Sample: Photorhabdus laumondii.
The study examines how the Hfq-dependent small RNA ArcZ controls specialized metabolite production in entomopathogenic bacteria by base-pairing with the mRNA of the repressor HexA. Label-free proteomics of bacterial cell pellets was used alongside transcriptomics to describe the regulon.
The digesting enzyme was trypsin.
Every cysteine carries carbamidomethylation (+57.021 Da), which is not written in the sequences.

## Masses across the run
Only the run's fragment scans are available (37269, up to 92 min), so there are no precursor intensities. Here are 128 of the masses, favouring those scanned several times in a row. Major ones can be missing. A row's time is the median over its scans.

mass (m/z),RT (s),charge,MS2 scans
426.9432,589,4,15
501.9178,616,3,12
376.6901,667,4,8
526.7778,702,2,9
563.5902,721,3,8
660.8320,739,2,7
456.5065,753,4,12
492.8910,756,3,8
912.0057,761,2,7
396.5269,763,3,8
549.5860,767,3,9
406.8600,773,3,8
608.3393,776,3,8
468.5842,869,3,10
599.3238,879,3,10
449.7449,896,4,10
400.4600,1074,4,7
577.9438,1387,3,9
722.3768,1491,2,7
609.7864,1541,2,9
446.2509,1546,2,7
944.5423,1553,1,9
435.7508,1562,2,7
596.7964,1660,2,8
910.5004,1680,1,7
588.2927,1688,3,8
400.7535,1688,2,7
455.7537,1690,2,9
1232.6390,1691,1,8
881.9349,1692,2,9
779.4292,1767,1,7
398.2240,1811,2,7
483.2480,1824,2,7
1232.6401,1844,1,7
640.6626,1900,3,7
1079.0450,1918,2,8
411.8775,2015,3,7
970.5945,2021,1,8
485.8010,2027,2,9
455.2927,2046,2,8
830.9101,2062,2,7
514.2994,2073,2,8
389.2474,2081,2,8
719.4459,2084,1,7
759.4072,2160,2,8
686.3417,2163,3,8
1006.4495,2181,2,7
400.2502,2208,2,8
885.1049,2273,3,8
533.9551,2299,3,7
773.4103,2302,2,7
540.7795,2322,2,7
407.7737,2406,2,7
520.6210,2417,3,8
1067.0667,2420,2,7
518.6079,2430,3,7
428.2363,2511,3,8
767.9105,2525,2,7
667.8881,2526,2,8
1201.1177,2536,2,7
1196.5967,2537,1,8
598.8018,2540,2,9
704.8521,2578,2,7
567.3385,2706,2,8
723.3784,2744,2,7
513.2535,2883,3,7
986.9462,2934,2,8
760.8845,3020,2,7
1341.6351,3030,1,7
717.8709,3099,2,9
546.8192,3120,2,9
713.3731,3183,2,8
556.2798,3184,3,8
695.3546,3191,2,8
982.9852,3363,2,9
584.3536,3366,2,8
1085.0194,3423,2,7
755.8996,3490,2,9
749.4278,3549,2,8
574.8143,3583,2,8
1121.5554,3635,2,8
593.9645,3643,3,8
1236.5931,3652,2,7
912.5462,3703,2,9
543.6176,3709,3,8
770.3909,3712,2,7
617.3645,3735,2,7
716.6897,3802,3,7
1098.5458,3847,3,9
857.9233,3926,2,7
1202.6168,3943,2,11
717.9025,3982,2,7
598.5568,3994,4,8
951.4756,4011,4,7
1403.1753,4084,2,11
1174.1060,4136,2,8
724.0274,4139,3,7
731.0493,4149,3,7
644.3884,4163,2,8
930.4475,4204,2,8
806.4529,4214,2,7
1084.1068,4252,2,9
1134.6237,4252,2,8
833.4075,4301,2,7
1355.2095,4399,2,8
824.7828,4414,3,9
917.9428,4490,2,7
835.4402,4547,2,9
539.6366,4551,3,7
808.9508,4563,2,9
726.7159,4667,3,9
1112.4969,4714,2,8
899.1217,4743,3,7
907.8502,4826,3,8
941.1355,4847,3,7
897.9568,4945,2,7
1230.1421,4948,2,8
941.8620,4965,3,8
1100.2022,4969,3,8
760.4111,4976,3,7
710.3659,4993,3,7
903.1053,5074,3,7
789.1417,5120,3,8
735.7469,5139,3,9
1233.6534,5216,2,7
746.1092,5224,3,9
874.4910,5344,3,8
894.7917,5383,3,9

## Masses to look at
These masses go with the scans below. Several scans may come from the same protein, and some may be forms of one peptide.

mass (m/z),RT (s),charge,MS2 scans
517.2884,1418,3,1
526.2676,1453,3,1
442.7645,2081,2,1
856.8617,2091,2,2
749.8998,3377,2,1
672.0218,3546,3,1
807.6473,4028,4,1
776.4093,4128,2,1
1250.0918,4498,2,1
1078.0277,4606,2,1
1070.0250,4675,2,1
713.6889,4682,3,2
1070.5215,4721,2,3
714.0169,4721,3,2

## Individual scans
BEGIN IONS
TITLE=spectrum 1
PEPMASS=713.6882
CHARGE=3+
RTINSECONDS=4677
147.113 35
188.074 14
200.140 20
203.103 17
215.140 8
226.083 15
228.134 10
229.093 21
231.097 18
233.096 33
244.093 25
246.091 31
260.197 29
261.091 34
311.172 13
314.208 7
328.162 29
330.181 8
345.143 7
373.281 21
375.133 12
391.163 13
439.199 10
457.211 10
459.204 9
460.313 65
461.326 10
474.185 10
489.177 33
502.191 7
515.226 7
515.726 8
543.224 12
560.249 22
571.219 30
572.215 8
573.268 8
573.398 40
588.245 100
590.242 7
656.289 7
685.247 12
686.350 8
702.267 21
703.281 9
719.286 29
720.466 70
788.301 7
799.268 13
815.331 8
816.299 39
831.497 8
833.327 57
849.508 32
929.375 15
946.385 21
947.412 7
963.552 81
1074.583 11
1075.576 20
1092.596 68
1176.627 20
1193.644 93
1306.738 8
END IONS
Matched peaks: {"y_1": 147.11, "int(NI-CO)": 200.14, "int(TE-CO)": 203.10, "int(IT)": 215.14, "int(EN-H2O)": 226.08, "int(NI)": 228.13, "int(NN)": 229.09, "int(TE)": 231.10, "a_2": 233.10, "int(EN)": 244.09, "int(MN)": 246.09, "y_2": 260.20, "b_2": 261.09, "int(LSL)": 314.21, "int(NNV)": 328.16, "int(TEN)": 345.14, "y_3": 373.28, "b_3": 375.13, "int(NEF)": 391.16, "int(ENNV)": 457.21, "int(NNVM)": 459.20, "y_4": 460.31, "int(TENE)": 474.19, "b_4": 489.18, "a_5": 560.25, "b_5-NH3": 571.22, "b_5-NH3 iso1": 572.22, "y_5": 573.40, "b_5": 588.25, "b_6": 719.29, "y_6": 720.47, "b_7-NH3": 816.30, "y_7-H2O": 831.50, "b_7": 833.33, "y_7": 849.51, "y_8": 963.55, "y_9-H2O": 1074.58, "y_9-NH3": 1075.58, "y_9": 1092.60, "y_10": 1193.64, "y_11": 1306.74}
Candidates, best first:
- MENNVMNITENEFLSLIK [high]
Protein: Bacteriocin immunity protein (GPY51_16180, A0A6L9JRJ9)

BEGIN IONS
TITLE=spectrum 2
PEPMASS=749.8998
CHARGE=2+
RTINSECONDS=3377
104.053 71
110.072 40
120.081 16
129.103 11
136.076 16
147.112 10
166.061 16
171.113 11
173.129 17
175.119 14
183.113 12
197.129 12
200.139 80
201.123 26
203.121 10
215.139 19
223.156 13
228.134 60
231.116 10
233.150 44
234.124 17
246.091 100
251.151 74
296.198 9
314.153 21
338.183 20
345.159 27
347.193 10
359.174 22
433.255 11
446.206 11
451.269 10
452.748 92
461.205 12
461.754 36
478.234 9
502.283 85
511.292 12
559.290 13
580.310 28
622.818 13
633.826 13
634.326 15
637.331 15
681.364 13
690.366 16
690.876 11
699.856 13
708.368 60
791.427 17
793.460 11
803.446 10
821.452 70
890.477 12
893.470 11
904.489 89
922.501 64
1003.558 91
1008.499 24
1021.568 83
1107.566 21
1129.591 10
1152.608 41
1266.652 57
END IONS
Matched peaks: {"imm(M)": 104.05, "imm(H)": 110.07, "int(SL-CO)": 173.13, "int(SL-H2O)": 183.11, "int(NI-CO)": 200.14, "int(SL)": 201.12, "int(VM-CO)": 203.12, "y_2-H2O": 215.14, "a_2": 223.16, "int(NI)": 228.13, "int(VM)": 231.12, "y_2": 233.15, "int(MN)": 246.09, "b_2": 251.15, "b_3": 338.18, "int(VMN)": 345.16, "y_3": 347.19, "int(MNI)": 359.17, "b_4-H2O": 433.26, "int(TVMN)": 446.21, "b_4": 451.27, "b_8-H2O 2+": 452.75, "y_4-NH3": 461.21, "b_8 2+": 461.75, "y_4": 478.23, "b_9-H2O 2+": 502.28, "b_9 2+": 511.29, "y_5-H2O": 559.29, "b_5": 580.31, "b_11 2+": 633.83, "b_11 2+ iso1": 634.33, "b_12-H2O 2+": 681.36, "b_12 2+": 690.37, "b_12 2+ iso1": 690.88, "b_6": 708.37, "y_7": 791.43, "a_7": 793.46, "b_7-H2O": 803.45, "b_7": 821.45, "b_8-H2O": 904.49, "b_8": 922.50, "b_9-H2O": 1003.56, "b_9": 1021.57, "b_10": 1152.61, "b_11": 1266.65}
Candidates, best first:
- LHSLEQLTVMNIT [high]
Protein: Hexitol phosphatase HxpB (hxpB, A0A6L9JWP2)

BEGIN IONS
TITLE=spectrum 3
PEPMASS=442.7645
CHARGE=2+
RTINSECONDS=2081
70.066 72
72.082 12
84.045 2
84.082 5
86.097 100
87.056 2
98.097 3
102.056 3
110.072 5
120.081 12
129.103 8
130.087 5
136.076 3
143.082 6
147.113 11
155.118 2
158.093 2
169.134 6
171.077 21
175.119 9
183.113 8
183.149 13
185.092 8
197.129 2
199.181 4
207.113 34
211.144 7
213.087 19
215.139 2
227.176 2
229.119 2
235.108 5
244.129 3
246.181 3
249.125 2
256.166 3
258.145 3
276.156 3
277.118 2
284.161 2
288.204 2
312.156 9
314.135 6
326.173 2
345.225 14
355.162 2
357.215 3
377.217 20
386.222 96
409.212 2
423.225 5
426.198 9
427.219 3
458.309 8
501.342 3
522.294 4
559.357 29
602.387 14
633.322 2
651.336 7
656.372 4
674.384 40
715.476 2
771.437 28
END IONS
Matched peaks: {"imm(P)": 70.07, "imm(L/I)": 86.10, "y_1-NH3": 158.09, "y_1": 175.12, "a_2": 183.15, "int(PD-CO)": 185.09, "int(TL-H2O)": 197.13, "b_2": 211.14, "int(PD)": 213.09, "int(TL)": 215.14, "y_2": 288.20, "int(PDT)": 314.14, "b_3": 326.17, "y_3": 345.23, "y_7-H2O 2+": 377.22, "y_7 2+": 386.22, "b_4-H2O": 409.21, "b_4": 427.22, "y_4": 458.31, "b_5-H2O": 522.29, "y_5": 559.36, "y_6-H2O": 656.37, "y_6": 674.38, "y_7": 771.44}
Candidates, best first:
- LPDTLGLR [high]
Protein: Hexitol phosphatase HxpB (hxpB, A0A6L9JWP2)

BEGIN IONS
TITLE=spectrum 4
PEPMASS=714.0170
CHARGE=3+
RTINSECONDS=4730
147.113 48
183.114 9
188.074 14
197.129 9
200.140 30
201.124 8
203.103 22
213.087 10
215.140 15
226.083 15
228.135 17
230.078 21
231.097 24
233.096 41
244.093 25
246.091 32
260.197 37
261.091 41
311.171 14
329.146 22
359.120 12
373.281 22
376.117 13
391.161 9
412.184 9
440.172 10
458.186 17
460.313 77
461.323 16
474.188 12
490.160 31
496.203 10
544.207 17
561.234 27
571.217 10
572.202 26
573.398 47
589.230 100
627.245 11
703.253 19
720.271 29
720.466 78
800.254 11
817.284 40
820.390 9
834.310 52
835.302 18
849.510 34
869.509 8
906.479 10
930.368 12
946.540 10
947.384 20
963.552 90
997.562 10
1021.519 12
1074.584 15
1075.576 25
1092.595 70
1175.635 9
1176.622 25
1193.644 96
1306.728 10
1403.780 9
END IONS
Relative to scan 1, the neutral mass is about 0.99 Da heavier. The peaks in common include scan 1's y_4, y_5, y_6, y_7, y_8, y_9, y_10 and y_11. Shifted by that mass: scan 1's b_3 to 376.12, b_4 to 490.16, b_5 to 589.23, b_6 to 720.27, b_7 to 834.31.
Matched peaks: {"y_1": 147.11, "int(LS-H2O)": 183.11, "int(IT-H2O)": 197.13, "int(NI-CO)": 200.14, "int(LS)": 201.12, "int(TE-CO)": 203.10, "int(TE-H2O)": 213.09, "int(IT)": 215.14, "int(EN-H2O)": 226.08, "int(NI)": 228.14, "int(N(+0.98)N)": 230.08, "int(TE)": 231.10, "a_2": 233.10, "int(EN)": 244.09, "int(MN)": 246.09, "y_2": 260.20, "b_2": 261.09, "int(N(+0.98)NV)": 329.15, "int(EN(+0.98)N)": 359.12, "y_3": 373.28, "b_3": 376.12, "int(NEF)": 391.16, "int(EN(+0.98)NV)": 458.19, "y_4": 460.31, "y_4 iso1": 461.32, "int(TENE)": 474.19, "b_4": 490.16, "a_5": 561.23, "b_5-H2O": 571.22, "b_5-NH3": 572.20, "y_5": 573.40, "b_5": 589.23, "b_6": 720.27, "y_6": 720.47, "b_7-NH3": 817.28, "b_7": 834.31, "b_7 iso1": 835.30, "y_7": 849.51, "b_8-NH3": 930.37, "y_8": 963.55, "y_9-H2O": 1074.58, "y_9-NH3": 1075.58, "y_9": 1092.60, "y_10-H2O": 1175.64, "y_10-NH3": 1176.62, "y_10": 1193.64, "y_11": 1306.73}
Candidates, best first:
- MEN(+0.98)NVMNITENEFLSLIK [fairly high]
Protein: Bacteriocin immunity protein (GPY51_16180, A0A6L9JRJ9)

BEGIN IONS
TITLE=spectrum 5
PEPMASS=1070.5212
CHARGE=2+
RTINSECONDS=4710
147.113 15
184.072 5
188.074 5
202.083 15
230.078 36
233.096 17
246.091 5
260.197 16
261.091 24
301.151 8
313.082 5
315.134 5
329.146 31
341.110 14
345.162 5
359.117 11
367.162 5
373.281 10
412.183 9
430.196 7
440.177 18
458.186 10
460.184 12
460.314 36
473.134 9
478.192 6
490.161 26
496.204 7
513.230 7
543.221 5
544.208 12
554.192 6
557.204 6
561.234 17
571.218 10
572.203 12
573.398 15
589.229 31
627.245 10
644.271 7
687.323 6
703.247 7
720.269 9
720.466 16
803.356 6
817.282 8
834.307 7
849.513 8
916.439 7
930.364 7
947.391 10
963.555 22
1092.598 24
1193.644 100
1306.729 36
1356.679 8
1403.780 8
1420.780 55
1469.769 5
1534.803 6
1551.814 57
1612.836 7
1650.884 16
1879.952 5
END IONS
The same neutral mass as scan 4, at another charge and at about the same time. The peaks in common include scan 4's y_4, y_5, y_6, y_7, y_8, y_9, y_10 and y_11.
Matched peaks: {"y_1": 147.11, "int(N(+0.98)N-CO)": 202.08, "int(N(+0.98)N)": 230.08, "a_2": 233.10, "int(MN)": 246.09, "y_2": 260.20, "b_2": 261.09, "int(N(+0.98)NV)": 329.15, "int(EN(+0.98)N-H2O)": 341.11, "int(NVM)": 345.16, "int(EN(+0.98)N)": 359.12, "y_3": 373.28, "int(EN(+0.98)NV)": 458.19, "int(N(+0.98)NVM)": 460.18, "y_4": 460.31, "b_4-NH3": 473.13, "b_4": 490.16, "a_5": 561.23, "b_5-H2O": 571.22, "b_5-NH3": 572.20, "y_5": 573.40, "b_5": 589.23, "b_6-NH3": 703.25, "b_6": 720.27, "y_6": 720.47, "b_7-NH3": 817.28, "b_7": 834.31, "y_7": 849.51, "b_8-NH3": 930.36, "b_8": 947.39, "y_8": 963.56, "y_9": 1092.60, "y_10": 1193.64, "y_11": 1306.73, "y_12": 1420.78, "y_13": 1551.81, "y_14": 1650.88, "y_16": 1879.95}
Candidates, best first:
- MEN(+0.98)NVMNITENEFLSLIK [medium]
- MENN(+0.98)VMNITENEFLSLIK [very low]
The fragments leave the site open.
Protein: Bacteriocin immunity protein (GPY51_16180, A0A6L9JRJ9)

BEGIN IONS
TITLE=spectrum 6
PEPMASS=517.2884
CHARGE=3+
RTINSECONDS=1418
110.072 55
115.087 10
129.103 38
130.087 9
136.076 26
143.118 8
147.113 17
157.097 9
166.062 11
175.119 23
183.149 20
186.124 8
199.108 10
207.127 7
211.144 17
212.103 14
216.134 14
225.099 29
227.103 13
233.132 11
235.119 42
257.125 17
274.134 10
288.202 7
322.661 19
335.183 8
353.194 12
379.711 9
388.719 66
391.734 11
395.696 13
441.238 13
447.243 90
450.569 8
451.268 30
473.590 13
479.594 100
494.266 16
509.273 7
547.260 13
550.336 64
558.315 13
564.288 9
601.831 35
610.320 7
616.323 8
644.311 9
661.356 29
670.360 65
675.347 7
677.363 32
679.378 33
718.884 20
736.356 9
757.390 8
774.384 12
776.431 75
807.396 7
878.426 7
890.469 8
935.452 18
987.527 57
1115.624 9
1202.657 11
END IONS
Matched peaks: {"imm(H)": 110.07, "imm(Y)": 136.08, "y_1": 175.12, "a_2": 183.15, "int(PE-CO)": 199.11, "int(PH-CO)": 207.13, "b_2": 211.14, "int(PN)": 212.10, "int(SK)": 216.13, "int(HS)": 225.10, "int(PE)": 227.10, "int(PH)": 235.12, "y_2": 288.20, "int(HSK-H2O)": 335.18, "int(HSK)": 353.19, "y_6-H2O 2+": 379.71, "y_6 2+": 388.72, "y_11 3+": 447.24, "y_3": 451.27, "y_12 3+": 479.59, "y_8 2+": 494.27, "y_4": 550.34, "y_9 2+": 558.32, "y_10 2+": 601.83, "y_11 2+": 670.36, "y_5": 679.38, "y_12 2+": 718.88, "y_6": 776.43, "y_7": 890.47, "y_8": 987.53, "y_9": 1115.62, "y_10": 1202.66}
Candidates, best first:
- LPHSKPNPEVYLR [high]
Protein: Hexitol phosphatase HxpB (hxpB, A0A6L9JWP2)
Likely also present: RFPSAGSAYTYAQK [z=3] - y_1 147.11, y_4 509.27, y_5 610.32, b_6 616.32, b_8 774.38

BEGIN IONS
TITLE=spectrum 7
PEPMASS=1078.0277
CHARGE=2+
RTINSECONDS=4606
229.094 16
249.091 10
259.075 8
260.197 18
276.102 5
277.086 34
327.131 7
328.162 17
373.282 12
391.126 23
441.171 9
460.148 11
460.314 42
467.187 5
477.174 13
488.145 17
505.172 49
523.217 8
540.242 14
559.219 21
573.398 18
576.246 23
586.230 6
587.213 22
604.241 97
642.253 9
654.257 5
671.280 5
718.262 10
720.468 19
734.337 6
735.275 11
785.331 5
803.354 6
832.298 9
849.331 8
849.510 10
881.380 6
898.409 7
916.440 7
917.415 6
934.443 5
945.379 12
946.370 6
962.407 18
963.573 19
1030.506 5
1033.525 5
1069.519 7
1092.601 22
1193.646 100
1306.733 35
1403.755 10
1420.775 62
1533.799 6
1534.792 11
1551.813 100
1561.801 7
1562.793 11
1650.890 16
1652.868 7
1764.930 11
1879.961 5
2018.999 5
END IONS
Against scan 1, the neutral mass is about 16.00 Da heavier. The peaks in common include that scan's y_3, y_4, y_5, y_6, y_7, y_9, y_10 and y_11. Shifted by that mass: scan 1's b_2 to 277.09, b_3 to 391.13, b_4 to 505.17, b_5 to 604.24, b_6 to 735.28.
Matched peaks: {"int(NN)": 229.09, "a_2": 249.09, "b_2-H2O": 259.08, "y_2": 260.20, "b_2": 277.09, "b_3-CH4SO": 327.13, "int(NNV)": 328.16, "y_3": 373.28, "b_3": 391.13, "b_4-CH4SO": 441.17, "y_4": 460.31, "a_4": 477.17, "b_4-NH3": 488.15, "b_4": 505.17, "b_5-CH4SO": 540.24, "y_5": 573.40, "a_5": 576.25, "b_5-H2O": 586.23, "b_5-NH3": 587.21, "b_5": 604.24, "b_6-CH4SO": 671.28, "b_6-NH3": 718.26, "y_6": 720.47, "b_6": 735.28, "b_7-CH4SO": 785.33, "b_7-NH3": 832.30, "b_7": 849.33, "y_7": 849.51, "b_8-CH4SO": 898.41, "b_8-NH3": 945.38, "b_8-NH3 iso1": 946.37, "b_8": 962.41, "prec-NH3 2+": 1069.52, "y_9": 1092.60, "y_10": 1193.65, "y_11": 1306.73, "y_12-NH3": 1403.76, "y_12": 1420.78, "y_13-H2O": 1533.80, "y_13-NH3": 1534.79, "y_13": 1551.81, "y_14": 1650.89, "y_15": 1764.93}
Candidates, best first:
- M(+15.99)ENNVMNITENEFLSLIK [high]
Protein: Bacteriocin immunity protein (GPY51_16180, A0A6L9JRJ9)

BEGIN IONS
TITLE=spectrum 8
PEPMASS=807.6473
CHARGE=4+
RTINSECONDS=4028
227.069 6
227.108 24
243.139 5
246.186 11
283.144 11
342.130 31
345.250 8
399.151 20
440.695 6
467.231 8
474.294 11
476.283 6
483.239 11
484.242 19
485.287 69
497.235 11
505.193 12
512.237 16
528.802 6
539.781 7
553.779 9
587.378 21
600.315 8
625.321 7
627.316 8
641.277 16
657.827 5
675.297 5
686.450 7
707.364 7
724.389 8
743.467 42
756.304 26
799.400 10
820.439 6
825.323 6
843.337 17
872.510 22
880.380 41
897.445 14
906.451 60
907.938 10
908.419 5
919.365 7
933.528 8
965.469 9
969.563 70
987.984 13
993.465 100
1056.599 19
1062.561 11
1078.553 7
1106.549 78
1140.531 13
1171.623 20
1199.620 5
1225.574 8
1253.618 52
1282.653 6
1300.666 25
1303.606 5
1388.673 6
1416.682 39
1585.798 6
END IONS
Matched peaks: {"int(PE)": 227.11, "int(IE)": 243.14, "int(PED)": 342.13, "y_3": 345.25, "int(PEDG)": 399.15, "b_9 2+": 440.70, "b_4": 467.23, "y_4": 474.29, "y_9-H2O 2+": 476.28, "y_9 2+": 485.29, "b_10 2+": 497.24, "int(YPED)": 505.19, "int(PEDGI)": 512.24, "y_10 2+": 528.80, "b_11 2+": 553.78, "y_5": 587.38, "int(PEGVLE)": 625.32, "b_12 2+": 627.32, "int(PEDGIE)": 641.28, "y_6": 686.45, "y_7": 743.47, "y_8": 872.51, "b_9": 880.38, "y_17-H2O 2+": 897.45, "y_17 2+": 906.45, "a_10": 965.47, "y_9": 969.56, "y_18 2+": 987.98, "b_10": 993.47, "y_10": 1056.60, "a_11": 1078.55, "b_11": 1106.55, "y_11": 1171.62, "b_12": 1253.62, "y_12-H2O": 1282.65, "y_12": 1300.67, "a_13": 1388.67, "b_13": 1416.68, "y_15": 1585.80}
Candidates, best first:
- ISEHPSGGDLIFYPEDGIEDSPEGVLEVVK [high]
Protein: Bacteriocin immunity protein (GPY51_16180, A0A6L9JRJ9)

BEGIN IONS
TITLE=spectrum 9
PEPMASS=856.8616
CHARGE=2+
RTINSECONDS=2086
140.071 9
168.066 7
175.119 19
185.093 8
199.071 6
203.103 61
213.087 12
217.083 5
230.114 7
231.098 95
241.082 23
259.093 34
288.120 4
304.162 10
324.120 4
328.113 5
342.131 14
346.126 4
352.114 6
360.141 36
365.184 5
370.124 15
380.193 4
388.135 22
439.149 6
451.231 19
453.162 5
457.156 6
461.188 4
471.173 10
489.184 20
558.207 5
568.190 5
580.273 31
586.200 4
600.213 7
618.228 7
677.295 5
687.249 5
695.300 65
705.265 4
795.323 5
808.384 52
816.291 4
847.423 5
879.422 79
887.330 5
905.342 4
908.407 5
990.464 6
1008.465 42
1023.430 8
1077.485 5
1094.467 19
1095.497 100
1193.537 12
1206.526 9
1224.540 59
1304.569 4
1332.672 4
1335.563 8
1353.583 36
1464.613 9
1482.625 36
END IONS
Matched peaks: {"y_1": 175.12, "int(ES-H2O)": 199.07, "a_2": 203.10, "b_2-H2O": 213.09, "int(ES)": 217.08, "b_2": 231.10, "int(EE-H2O)": 241.08, "int(EE)": 259.09, "int(SEA)": 288.12, "y_2": 304.16, "int(EES-H2O)": 328.11, "b_3-H2O": 342.13, "int(EES)": 346.13, "b_3": 360.14, "int(EEE-H2O)": 370.12, "int(EEE)": 388.14, "y_3": 451.23, "a_4": 461.19, "b_4-H2O": 471.17, "b_4": 489.18, "y_4": 580.27, "b_5-H2O": 600.21, "b_5": 618.23, "y_11 2+": 677.30, "b_6-H2O": 687.25, "y_5": 695.30, "b_6": 705.27, "y_6": 808.38, "b_7-H2O": 816.29, "y_7": 879.42, "b_8-H2O": 887.33, "b_8": 905.34, "y_8": 1008.47, "y_9-H2O": 1077.49, "y_9": 1095.50, "y_10-H2O": 1206.53, "y_10": 1224.54, "y_11-H2O": 1335.56, "y_11": 1353.58, "y_12-H2O": 1464.61, "y_12": 1482.63}
Candidates, best first:
- TEEEESEAIDEFER [high]
Protein: Bacteriocin immunity protein (GPY51_16180, A0A6L9JRJ9)
Likely also present: TAGYQVADLSDDEMAK [z=2] - b_3 230.11, y_7 795.32, y_8 908.41, y_9 1023.43, y_10 1094.47, y_11 1193.54

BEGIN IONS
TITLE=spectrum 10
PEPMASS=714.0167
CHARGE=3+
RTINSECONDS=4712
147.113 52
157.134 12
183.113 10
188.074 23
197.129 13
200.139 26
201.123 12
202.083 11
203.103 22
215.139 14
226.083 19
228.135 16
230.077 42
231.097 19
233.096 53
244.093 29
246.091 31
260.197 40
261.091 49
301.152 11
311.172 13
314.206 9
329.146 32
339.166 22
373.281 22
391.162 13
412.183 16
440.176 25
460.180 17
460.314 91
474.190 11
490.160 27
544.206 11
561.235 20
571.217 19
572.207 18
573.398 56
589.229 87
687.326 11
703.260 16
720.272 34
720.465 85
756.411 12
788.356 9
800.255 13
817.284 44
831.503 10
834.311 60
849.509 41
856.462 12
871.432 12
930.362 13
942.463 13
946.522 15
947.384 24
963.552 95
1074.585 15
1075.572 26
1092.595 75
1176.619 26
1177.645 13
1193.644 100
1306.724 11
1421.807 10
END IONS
The same precursor as scan 4 and at about the same time. Recurring here: that scan's y_4, y_5, y_6, y_7, y_8, y_9, y_10 and y_11.
Matched peaks: {"y_1": 147.11, "int(LS-H2O)": 183.11, "int(IT-H2O)": 197.13, "int(NI-CO)": 200.14, "int(LS)": 201.12, "int(N(+0.98)N-CO)": 202.08, "int(TE-CO)": 203.10, "int(IT)": 215.14, "int(EN-H2O)": 226.08, "int(NI)": 228.14, "int(N(+0.98)N)": 230.08, "int(TE)": 231.10, "a_2": 233.10, "int(EN)": 244.09, "int(MN)": 246.09, "y_2": 260.20, "b_2": 261.09, "int(LSL)": 314.21, "int(N(+0.98)NV)": 329.15, "y_3": 373.28, "int(NEF)": 391.16, "int(N(+0.98)NVM)": 460.18, "y_4": 460.31, "int(TENE)": 474.19, "b_4": 490.16, "a_5": 561.24, "b_5-H2O": 571.22, "b_5-NH3": 572.21, "y_5": 573.40, "b_5": 589.23, "b_6": 720.27, "y_6": 720.47, "b_7-NH3": 817.28, "y_7-H2O": 831.50, "b_7": 834.31, "y_7": 849.51, "b_8-NH3": 930.36, "y_8-NH3": 946.52, "y_8": 963.55, "y_9-H2O": 1074.59, "y_9-NH3": 1075.57, "y_9": 1092.60, "y_10-NH3": 1176.62, "y_10": 1193.64, "y_11": 1306.72}
Candidates, best first:
- MEN(+0.98)NVMNITENEFLSLIK [medium]
- MENN(+0.98)VMNITENEFLSLIK [very low]
The fragments leave the site open.
Protein: Bacteriocin immunity protein (GPY51_16180, A0A6L9JRJ9)

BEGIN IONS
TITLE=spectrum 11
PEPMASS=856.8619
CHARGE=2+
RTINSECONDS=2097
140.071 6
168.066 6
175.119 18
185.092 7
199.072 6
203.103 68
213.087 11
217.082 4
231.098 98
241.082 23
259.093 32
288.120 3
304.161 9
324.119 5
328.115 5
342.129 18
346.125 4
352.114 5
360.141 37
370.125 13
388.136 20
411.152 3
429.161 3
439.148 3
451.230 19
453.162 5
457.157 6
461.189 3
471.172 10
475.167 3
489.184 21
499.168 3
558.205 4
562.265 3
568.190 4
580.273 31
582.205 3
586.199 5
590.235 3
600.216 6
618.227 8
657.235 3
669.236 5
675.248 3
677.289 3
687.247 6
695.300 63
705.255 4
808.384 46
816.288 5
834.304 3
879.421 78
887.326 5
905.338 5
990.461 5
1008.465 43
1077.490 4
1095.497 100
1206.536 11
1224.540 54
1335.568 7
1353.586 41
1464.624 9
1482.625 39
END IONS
Same precursor as scan 9 and at about the same time. Recurring here: scan 9's y_6, y_7, y_8, y_9, y_10, y_11, y_11 2+ and y_12.
Matched peaks: {"y_1": 175.12, "int(ES-H2O)": 199.07, "a_2": 203.10, "b_2-H2O": 213.09, "int(ES)": 217.08, "b_2": 231.10, "int(EE-H2O)": 241.08, "int(EE)": 259.09, "int(SEA)": 288.12, "y_2": 304.16, "int(EES-H2O)": 328.12, "b_3-H2O": 342.13, "int(EES)": 346.13, "b_3": 360.14, "int(EEE-H2O)": 370.13, "int(EEE)": 388.14, "y_3": 451.23, "a_4": 461.19, "b_4-H2O": 471.17, "int(EEES)": 475.17, "b_4": 489.18, "y_4-H2O": 562.27, "y_4": 580.27, "a_5": 590.24, "b_5-H2O": 600.22, "b_5": 618.23, "y_11 2+": 677.29, "b_6-H2O": 687.25, "y_5": 695.30, "b_6": 705.26, "y_6": 808.38, "b_7-H2O": 816.29, "b_7": 834.30, "y_7": 879.42, "b_8-H2O": 887.33, "b_8": 905.34, "y_8-H2O": 990.46, "y_8": 1008.47, "y_9-H2O": 1077.49, "y_9": 1095.50, "y_10-H2O": 1206.54, "y_10": 1224.54, "y_11-H2O": 1335.57, "y_11": 1353.59, "y_12-H2O": 1464.62, "y_12": 1482.63}
Candidates, best first:
- TEEEESEAIDEFER [high]
Protein: Bacteriocin immunity protein (GPY51_16180, A0A6L9JRJ9)

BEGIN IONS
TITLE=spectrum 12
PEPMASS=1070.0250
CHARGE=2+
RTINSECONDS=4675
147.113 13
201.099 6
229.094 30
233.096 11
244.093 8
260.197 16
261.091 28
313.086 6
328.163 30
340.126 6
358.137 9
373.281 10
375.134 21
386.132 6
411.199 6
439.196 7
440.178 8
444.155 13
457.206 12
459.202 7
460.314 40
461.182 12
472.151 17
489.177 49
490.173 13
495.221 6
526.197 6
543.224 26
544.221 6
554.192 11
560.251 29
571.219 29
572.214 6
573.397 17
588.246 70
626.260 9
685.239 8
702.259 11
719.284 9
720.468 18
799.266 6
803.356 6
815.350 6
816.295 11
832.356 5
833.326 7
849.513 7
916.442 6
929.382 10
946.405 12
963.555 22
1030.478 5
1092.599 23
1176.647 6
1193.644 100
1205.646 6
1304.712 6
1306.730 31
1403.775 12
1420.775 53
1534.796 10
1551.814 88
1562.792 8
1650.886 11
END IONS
Same neutral mass as scan 1, at another charge and at about the same time. Recurring here: that scan's y_4, y_5, y_6, y_7, y_8, y_9, y_10 and y_11.
Matched peaks: {"y_1": 147.11, "int(NN-CO)": 201.10, "int(NN)": 229.09, "a_2": 233.10, "int(EN)": 244.09, "y_2": 260.20, "b_2": 261.09, "int(NNV)": 328.16, "int(ENN-H2O)": 340.13, "int(ENN)": 358.14, "y_3": 373.28, "b_3": 375.13, "int(ENNV)": 457.21, "int(NNVM)": 459.20, "y_4": 460.31, "a_4": 461.18, "b_4-NH3": 472.15, "b_4": 489.18, "b_4 iso1": 490.17, "a_5": 560.25, "b_5-NH3": 571.22, "b_5-NH3 iso1": 572.21, "y_5": 573.40, "b_5": 588.25, "b_6-NH3": 702.26, "b_6": 719.28, "y_6": 720.47, "b_7-NH3": 816.30, "b_7": 833.33, "y_7": 849.51, "b_8-NH3": 929.38, "y_8": 963.56, "y_9": 1092.60, "y_10": 1193.64, "y_11": 1306.73, "y_12": 1420.78, "y_13-NH3": 1534.80, "y_13": 1551.81, "y_14": 1650.89}
Candidates, best first:
- MENNVMNITENEFLSLIK [high]
Protein: Bacteriocin immunity protein (GPY51_16180, A0A6L9JRJ9)

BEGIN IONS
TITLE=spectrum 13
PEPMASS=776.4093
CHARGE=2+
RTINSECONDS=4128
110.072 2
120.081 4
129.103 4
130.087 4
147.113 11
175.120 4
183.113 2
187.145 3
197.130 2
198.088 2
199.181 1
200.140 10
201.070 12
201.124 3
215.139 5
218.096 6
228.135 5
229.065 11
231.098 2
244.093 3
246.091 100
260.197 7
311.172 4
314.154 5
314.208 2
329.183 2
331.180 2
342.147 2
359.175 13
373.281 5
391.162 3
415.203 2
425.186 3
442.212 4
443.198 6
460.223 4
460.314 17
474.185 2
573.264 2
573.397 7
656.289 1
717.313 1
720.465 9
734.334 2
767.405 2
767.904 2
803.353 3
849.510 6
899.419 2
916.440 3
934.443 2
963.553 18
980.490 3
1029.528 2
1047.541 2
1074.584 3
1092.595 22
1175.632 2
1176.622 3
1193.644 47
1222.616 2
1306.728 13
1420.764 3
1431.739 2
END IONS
Compared with scan 12, the neutral mass is about 587.23 Da lighter. Recurring here: that scan's y_5, y_6, y_7, y_8, y_9, y_10, y_11 and y_12. Shifted by that mass: that scan's b_7 to 246.09 (b_2 here).
Matched peaks: {"imm(F)": 120.08, "y_1-H2O": 129.10, "y_1-NH3": 130.09, "y_1": 147.11, "int(LS-H2O)": 183.11, "int(IT-CO)": 187.15, "int(IT-H2O)": 197.13, "int(NI-CO)": 200.14, "int(LS)": 201.12, "int(IT)": 215.14, "a_2": 218.10, "int(NI)": 228.14, "b_2-NH3": 229.07, "int(TE)": 231.10, "int(EN)": 244.09, "b_2": 246.09, "y_2": 260.20, "int(NIT-H2O)": 311.17, "int(LSL)": 314.21, "int(NIT)": 329.18, "a_3": 331.18, "b_3-NH3": 342.15, "b_3": 359.18, "y_3": 373.28, "int(NEF)": 391.16, "b_4-H2O": 442.21, "b_4-NH3": 443.20, "b_4": 460.22, "y_4": 460.31, "int(TENE)": 474.19, "y_5": 573.40, "y_6": 720.47, "prec-H2O 2+": 767.41, "prec-H2O 2+ iso1": 767.90, "y_7": 849.51, "y_8": 963.55, "y_9-H2O": 1074.58, "y_9": 1092.60, "y_10-H2O": 1175.63, "y_10-NH3": 1176.62, "y_10": 1193.64, "y_11": 1306.73, "y_12": 1420.76}
Candidates, best first:
- MNITENEFLSLIK [high]
Protein: Bacteriocin immunity protein (GPY51_16180, A0A6L9JRJ9)

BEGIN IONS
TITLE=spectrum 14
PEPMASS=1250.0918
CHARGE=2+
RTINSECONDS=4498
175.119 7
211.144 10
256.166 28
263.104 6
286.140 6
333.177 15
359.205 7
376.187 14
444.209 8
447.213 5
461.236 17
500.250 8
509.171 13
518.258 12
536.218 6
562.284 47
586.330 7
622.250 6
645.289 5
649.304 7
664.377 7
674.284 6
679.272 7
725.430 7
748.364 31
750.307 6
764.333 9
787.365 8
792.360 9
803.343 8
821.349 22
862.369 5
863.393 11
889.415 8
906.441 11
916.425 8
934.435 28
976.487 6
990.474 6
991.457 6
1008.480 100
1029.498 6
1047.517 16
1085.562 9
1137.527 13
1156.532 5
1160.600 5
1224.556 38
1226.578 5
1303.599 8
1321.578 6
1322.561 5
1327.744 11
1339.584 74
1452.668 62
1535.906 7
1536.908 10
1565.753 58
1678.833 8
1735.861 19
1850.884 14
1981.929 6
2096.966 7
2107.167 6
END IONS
Matched peaks: {"b_3": 256.17, "int(FD)": 263.10, "int(DGL)": 286.14, "y_3": 333.18, "int(IFD)": 376.19, "y_4-NH3": 444.21, "y_4": 461.24, "b_5-H2O": 500.25, "int(FDMD)": 509.17, "b_5": 518.26, "y_5": 562.28, "b_6": 649.30, "y_6": 748.36, "b_7": 764.33, "b_8-H2O": 803.34, "b_8": 821.35, "a_9": 906.44, "b_9-H2O": 916.43, "b_9": 934.44, "y_8-H2O": 990.47, "y_17 2+": 991.46, "y_8": 1008.48, "b_10": 1047.52, "y_9": 1137.53, "b_11": 1160.60, "y_10": 1224.56, "y_11-H2O": 1321.58, "y_11-NH3": 1322.56, "y_11": 1339.58, "y_12": 1452.67, "y_13": 1565.75, "y_14": 1678.83, "y_15": 1735.86, "y_16": 1850.88, "y_17": 1981.93, "y_18": 2096.97}
Candidates, best first:
- AAIFDMDGLLIDSEPYWTQGEK [high]
Protein: Hexitol phosphatase HxpB (hxpB, A0A6L9JWP2)

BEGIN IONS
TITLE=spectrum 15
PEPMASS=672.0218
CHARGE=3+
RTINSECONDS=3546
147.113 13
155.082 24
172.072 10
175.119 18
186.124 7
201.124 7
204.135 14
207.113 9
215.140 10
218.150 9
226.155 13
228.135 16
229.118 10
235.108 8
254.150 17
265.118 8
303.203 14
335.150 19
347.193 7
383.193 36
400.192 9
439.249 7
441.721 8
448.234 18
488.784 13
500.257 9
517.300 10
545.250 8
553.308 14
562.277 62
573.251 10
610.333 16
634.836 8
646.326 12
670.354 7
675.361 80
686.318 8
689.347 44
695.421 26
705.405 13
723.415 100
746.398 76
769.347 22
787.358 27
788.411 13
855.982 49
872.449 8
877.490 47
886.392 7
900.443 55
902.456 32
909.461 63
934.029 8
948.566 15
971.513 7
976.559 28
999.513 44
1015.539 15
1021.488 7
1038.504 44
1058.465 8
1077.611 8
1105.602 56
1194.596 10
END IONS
Matched peaks: {"int(PG)": 155.08, "y_1": 175.12, "int(VE-CO)": 201.12, "int(YA-CO)": 207.11, "int(LN)": 228.14, "int(VE)": 229.12, "int(YA)": 235.11, "int(PGV)": 254.15, "y_2": 335.15, "int(PGVE)": 383.19, "b_3": 400.19, "b_8 2+": 439.25, "y_3": 448.23, "b_9 2+": 488.78, "y_4-NH3": 545.25, "b_10 2+": 553.31, "y_4": 562.28, "b_5": 610.33, "b_11 2+": 634.84, "y_11 2+": 646.33, "b_12 2+": 670.35, "y_5": 675.36, "a_6": 695.42, "b_6-H2O": 705.41, "b_6": 723.42, "y_6": 746.40, "b_8": 877.49, "y_7": 909.46, "a_9": 948.57, "b_9": 976.56, "y_8": 1038.50, "a_10": 1077.61, "b_10": 1105.60, "y_10": 1194.60}
Candidates, best first:
- ENRPLLPGVEYALNLCR [high]
Protein: Hexitol phosphatase HxpB (hxpB, A0A6L9JWP2)

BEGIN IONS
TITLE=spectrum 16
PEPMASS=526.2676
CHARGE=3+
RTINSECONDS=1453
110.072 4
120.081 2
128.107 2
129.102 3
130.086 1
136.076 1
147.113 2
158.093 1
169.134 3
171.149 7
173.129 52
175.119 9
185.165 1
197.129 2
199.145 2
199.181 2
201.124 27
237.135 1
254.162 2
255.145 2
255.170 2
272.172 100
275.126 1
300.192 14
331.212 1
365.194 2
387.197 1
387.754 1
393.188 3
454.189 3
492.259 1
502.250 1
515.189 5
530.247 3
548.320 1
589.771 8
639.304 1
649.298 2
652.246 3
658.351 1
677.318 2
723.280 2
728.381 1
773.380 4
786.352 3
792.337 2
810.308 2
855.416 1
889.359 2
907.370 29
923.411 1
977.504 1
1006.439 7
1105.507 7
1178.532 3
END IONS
Matched peaks: {"imm(H)": 110.07, "imm(F)": 120.08, "y_1-NH3": 158.09, "int(VP-CO)": 169.13, "int(VV-CO)": 171.15, "a_2": 173.13, "y_1": 175.12, "int(VP)": 197.13, "int(VV)": 199.15, "b_2": 201.12, "y_2-H2O": 254.16, "y_2-NH3": 255.15, "y_2": 272.17, "int(HH)": 275.13, "b_3": 300.19, "y_3": 387.20, "int(PSAH)": 393.19, "int(HFDD)": 515.19, "int(PSAHH)": 530.25, "y_10 2+": 589.77, "y_11 2+": 639.30, "y_5": 649.30, "int(PSAHHF)": 677.32, "y_6": 786.35, "y_7": 923.41, "y_10": 1178.53}
Candidates, best first:
- SIVVPSAHHFDDPR [high]
Protein: Hexitol phosphatase HxpB (hxpB, A0A6L9JWP2)

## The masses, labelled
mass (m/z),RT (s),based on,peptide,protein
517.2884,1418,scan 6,LPHSKPNPEVYLR,hxpB
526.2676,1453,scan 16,SIVVPSAHHFDDPR,hxpB
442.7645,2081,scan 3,LPDTLGLR,hxpB
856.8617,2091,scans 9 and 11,TEEEESEAIDEFER,Bacteriocin immunity protein (A0A6L9JRJ9)
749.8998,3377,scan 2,LHSLEQLTVMNIT,hxpB
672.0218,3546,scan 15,ENRPLLPGVEYALNLCR,hxpB
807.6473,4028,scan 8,ISEHPSGGDLIFYPEDGIEDSPEGVLEVVK,Bacteriocin immunity protein (A0A6L9JRJ9)
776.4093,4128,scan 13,MNITENEFLSLIK,Bacteriocin immunity protein (A0A6L9JRJ9)
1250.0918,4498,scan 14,AAIFDMDGLLIDSEPYWTQGEK,hxpB
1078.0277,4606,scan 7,M(+15.99)ENNVMNITENEFLSLIK,Bacteriocin immunity protein (A0A6L9JRJ9)
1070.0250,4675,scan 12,MENNVMNITENEFLSLIK,Bacteriocin immunity protein (A0A6L9JRJ9)
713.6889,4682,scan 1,MENNVMNITENEFLSLIK,Bacteriocin immunity protein (A0A6L9JRJ9)
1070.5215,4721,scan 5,MEN(+0.98)NVMNITENEFLSLIK (site uncertain),Bacteriocin immunity protein (A0A6L9JRJ9)
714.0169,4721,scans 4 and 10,MEN(+0.98)NVMNITENEFLSLIK,Bacteriocin immunity protein (A0A6L9JRJ9)

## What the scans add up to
- Scans 1, 4, 5, 7, 8, 9, 10, 11, 12 and 13: 4 peptides of Bacteriocin immunity protein (GPY51_16180, A0A6L9JRJ9). These scans cover residues 1-18 and 27-70 of its 83 residues.
- Scans 2, 3, 6, 14, 15 and 16: 6 peptides of Hexitol phosphatase HxpB (hxpB, A0A6L9JWP2). These scans cover residues 9-30, 46-53, 89-105, 144-156, 188-201 and 209-221 of its 221 residues.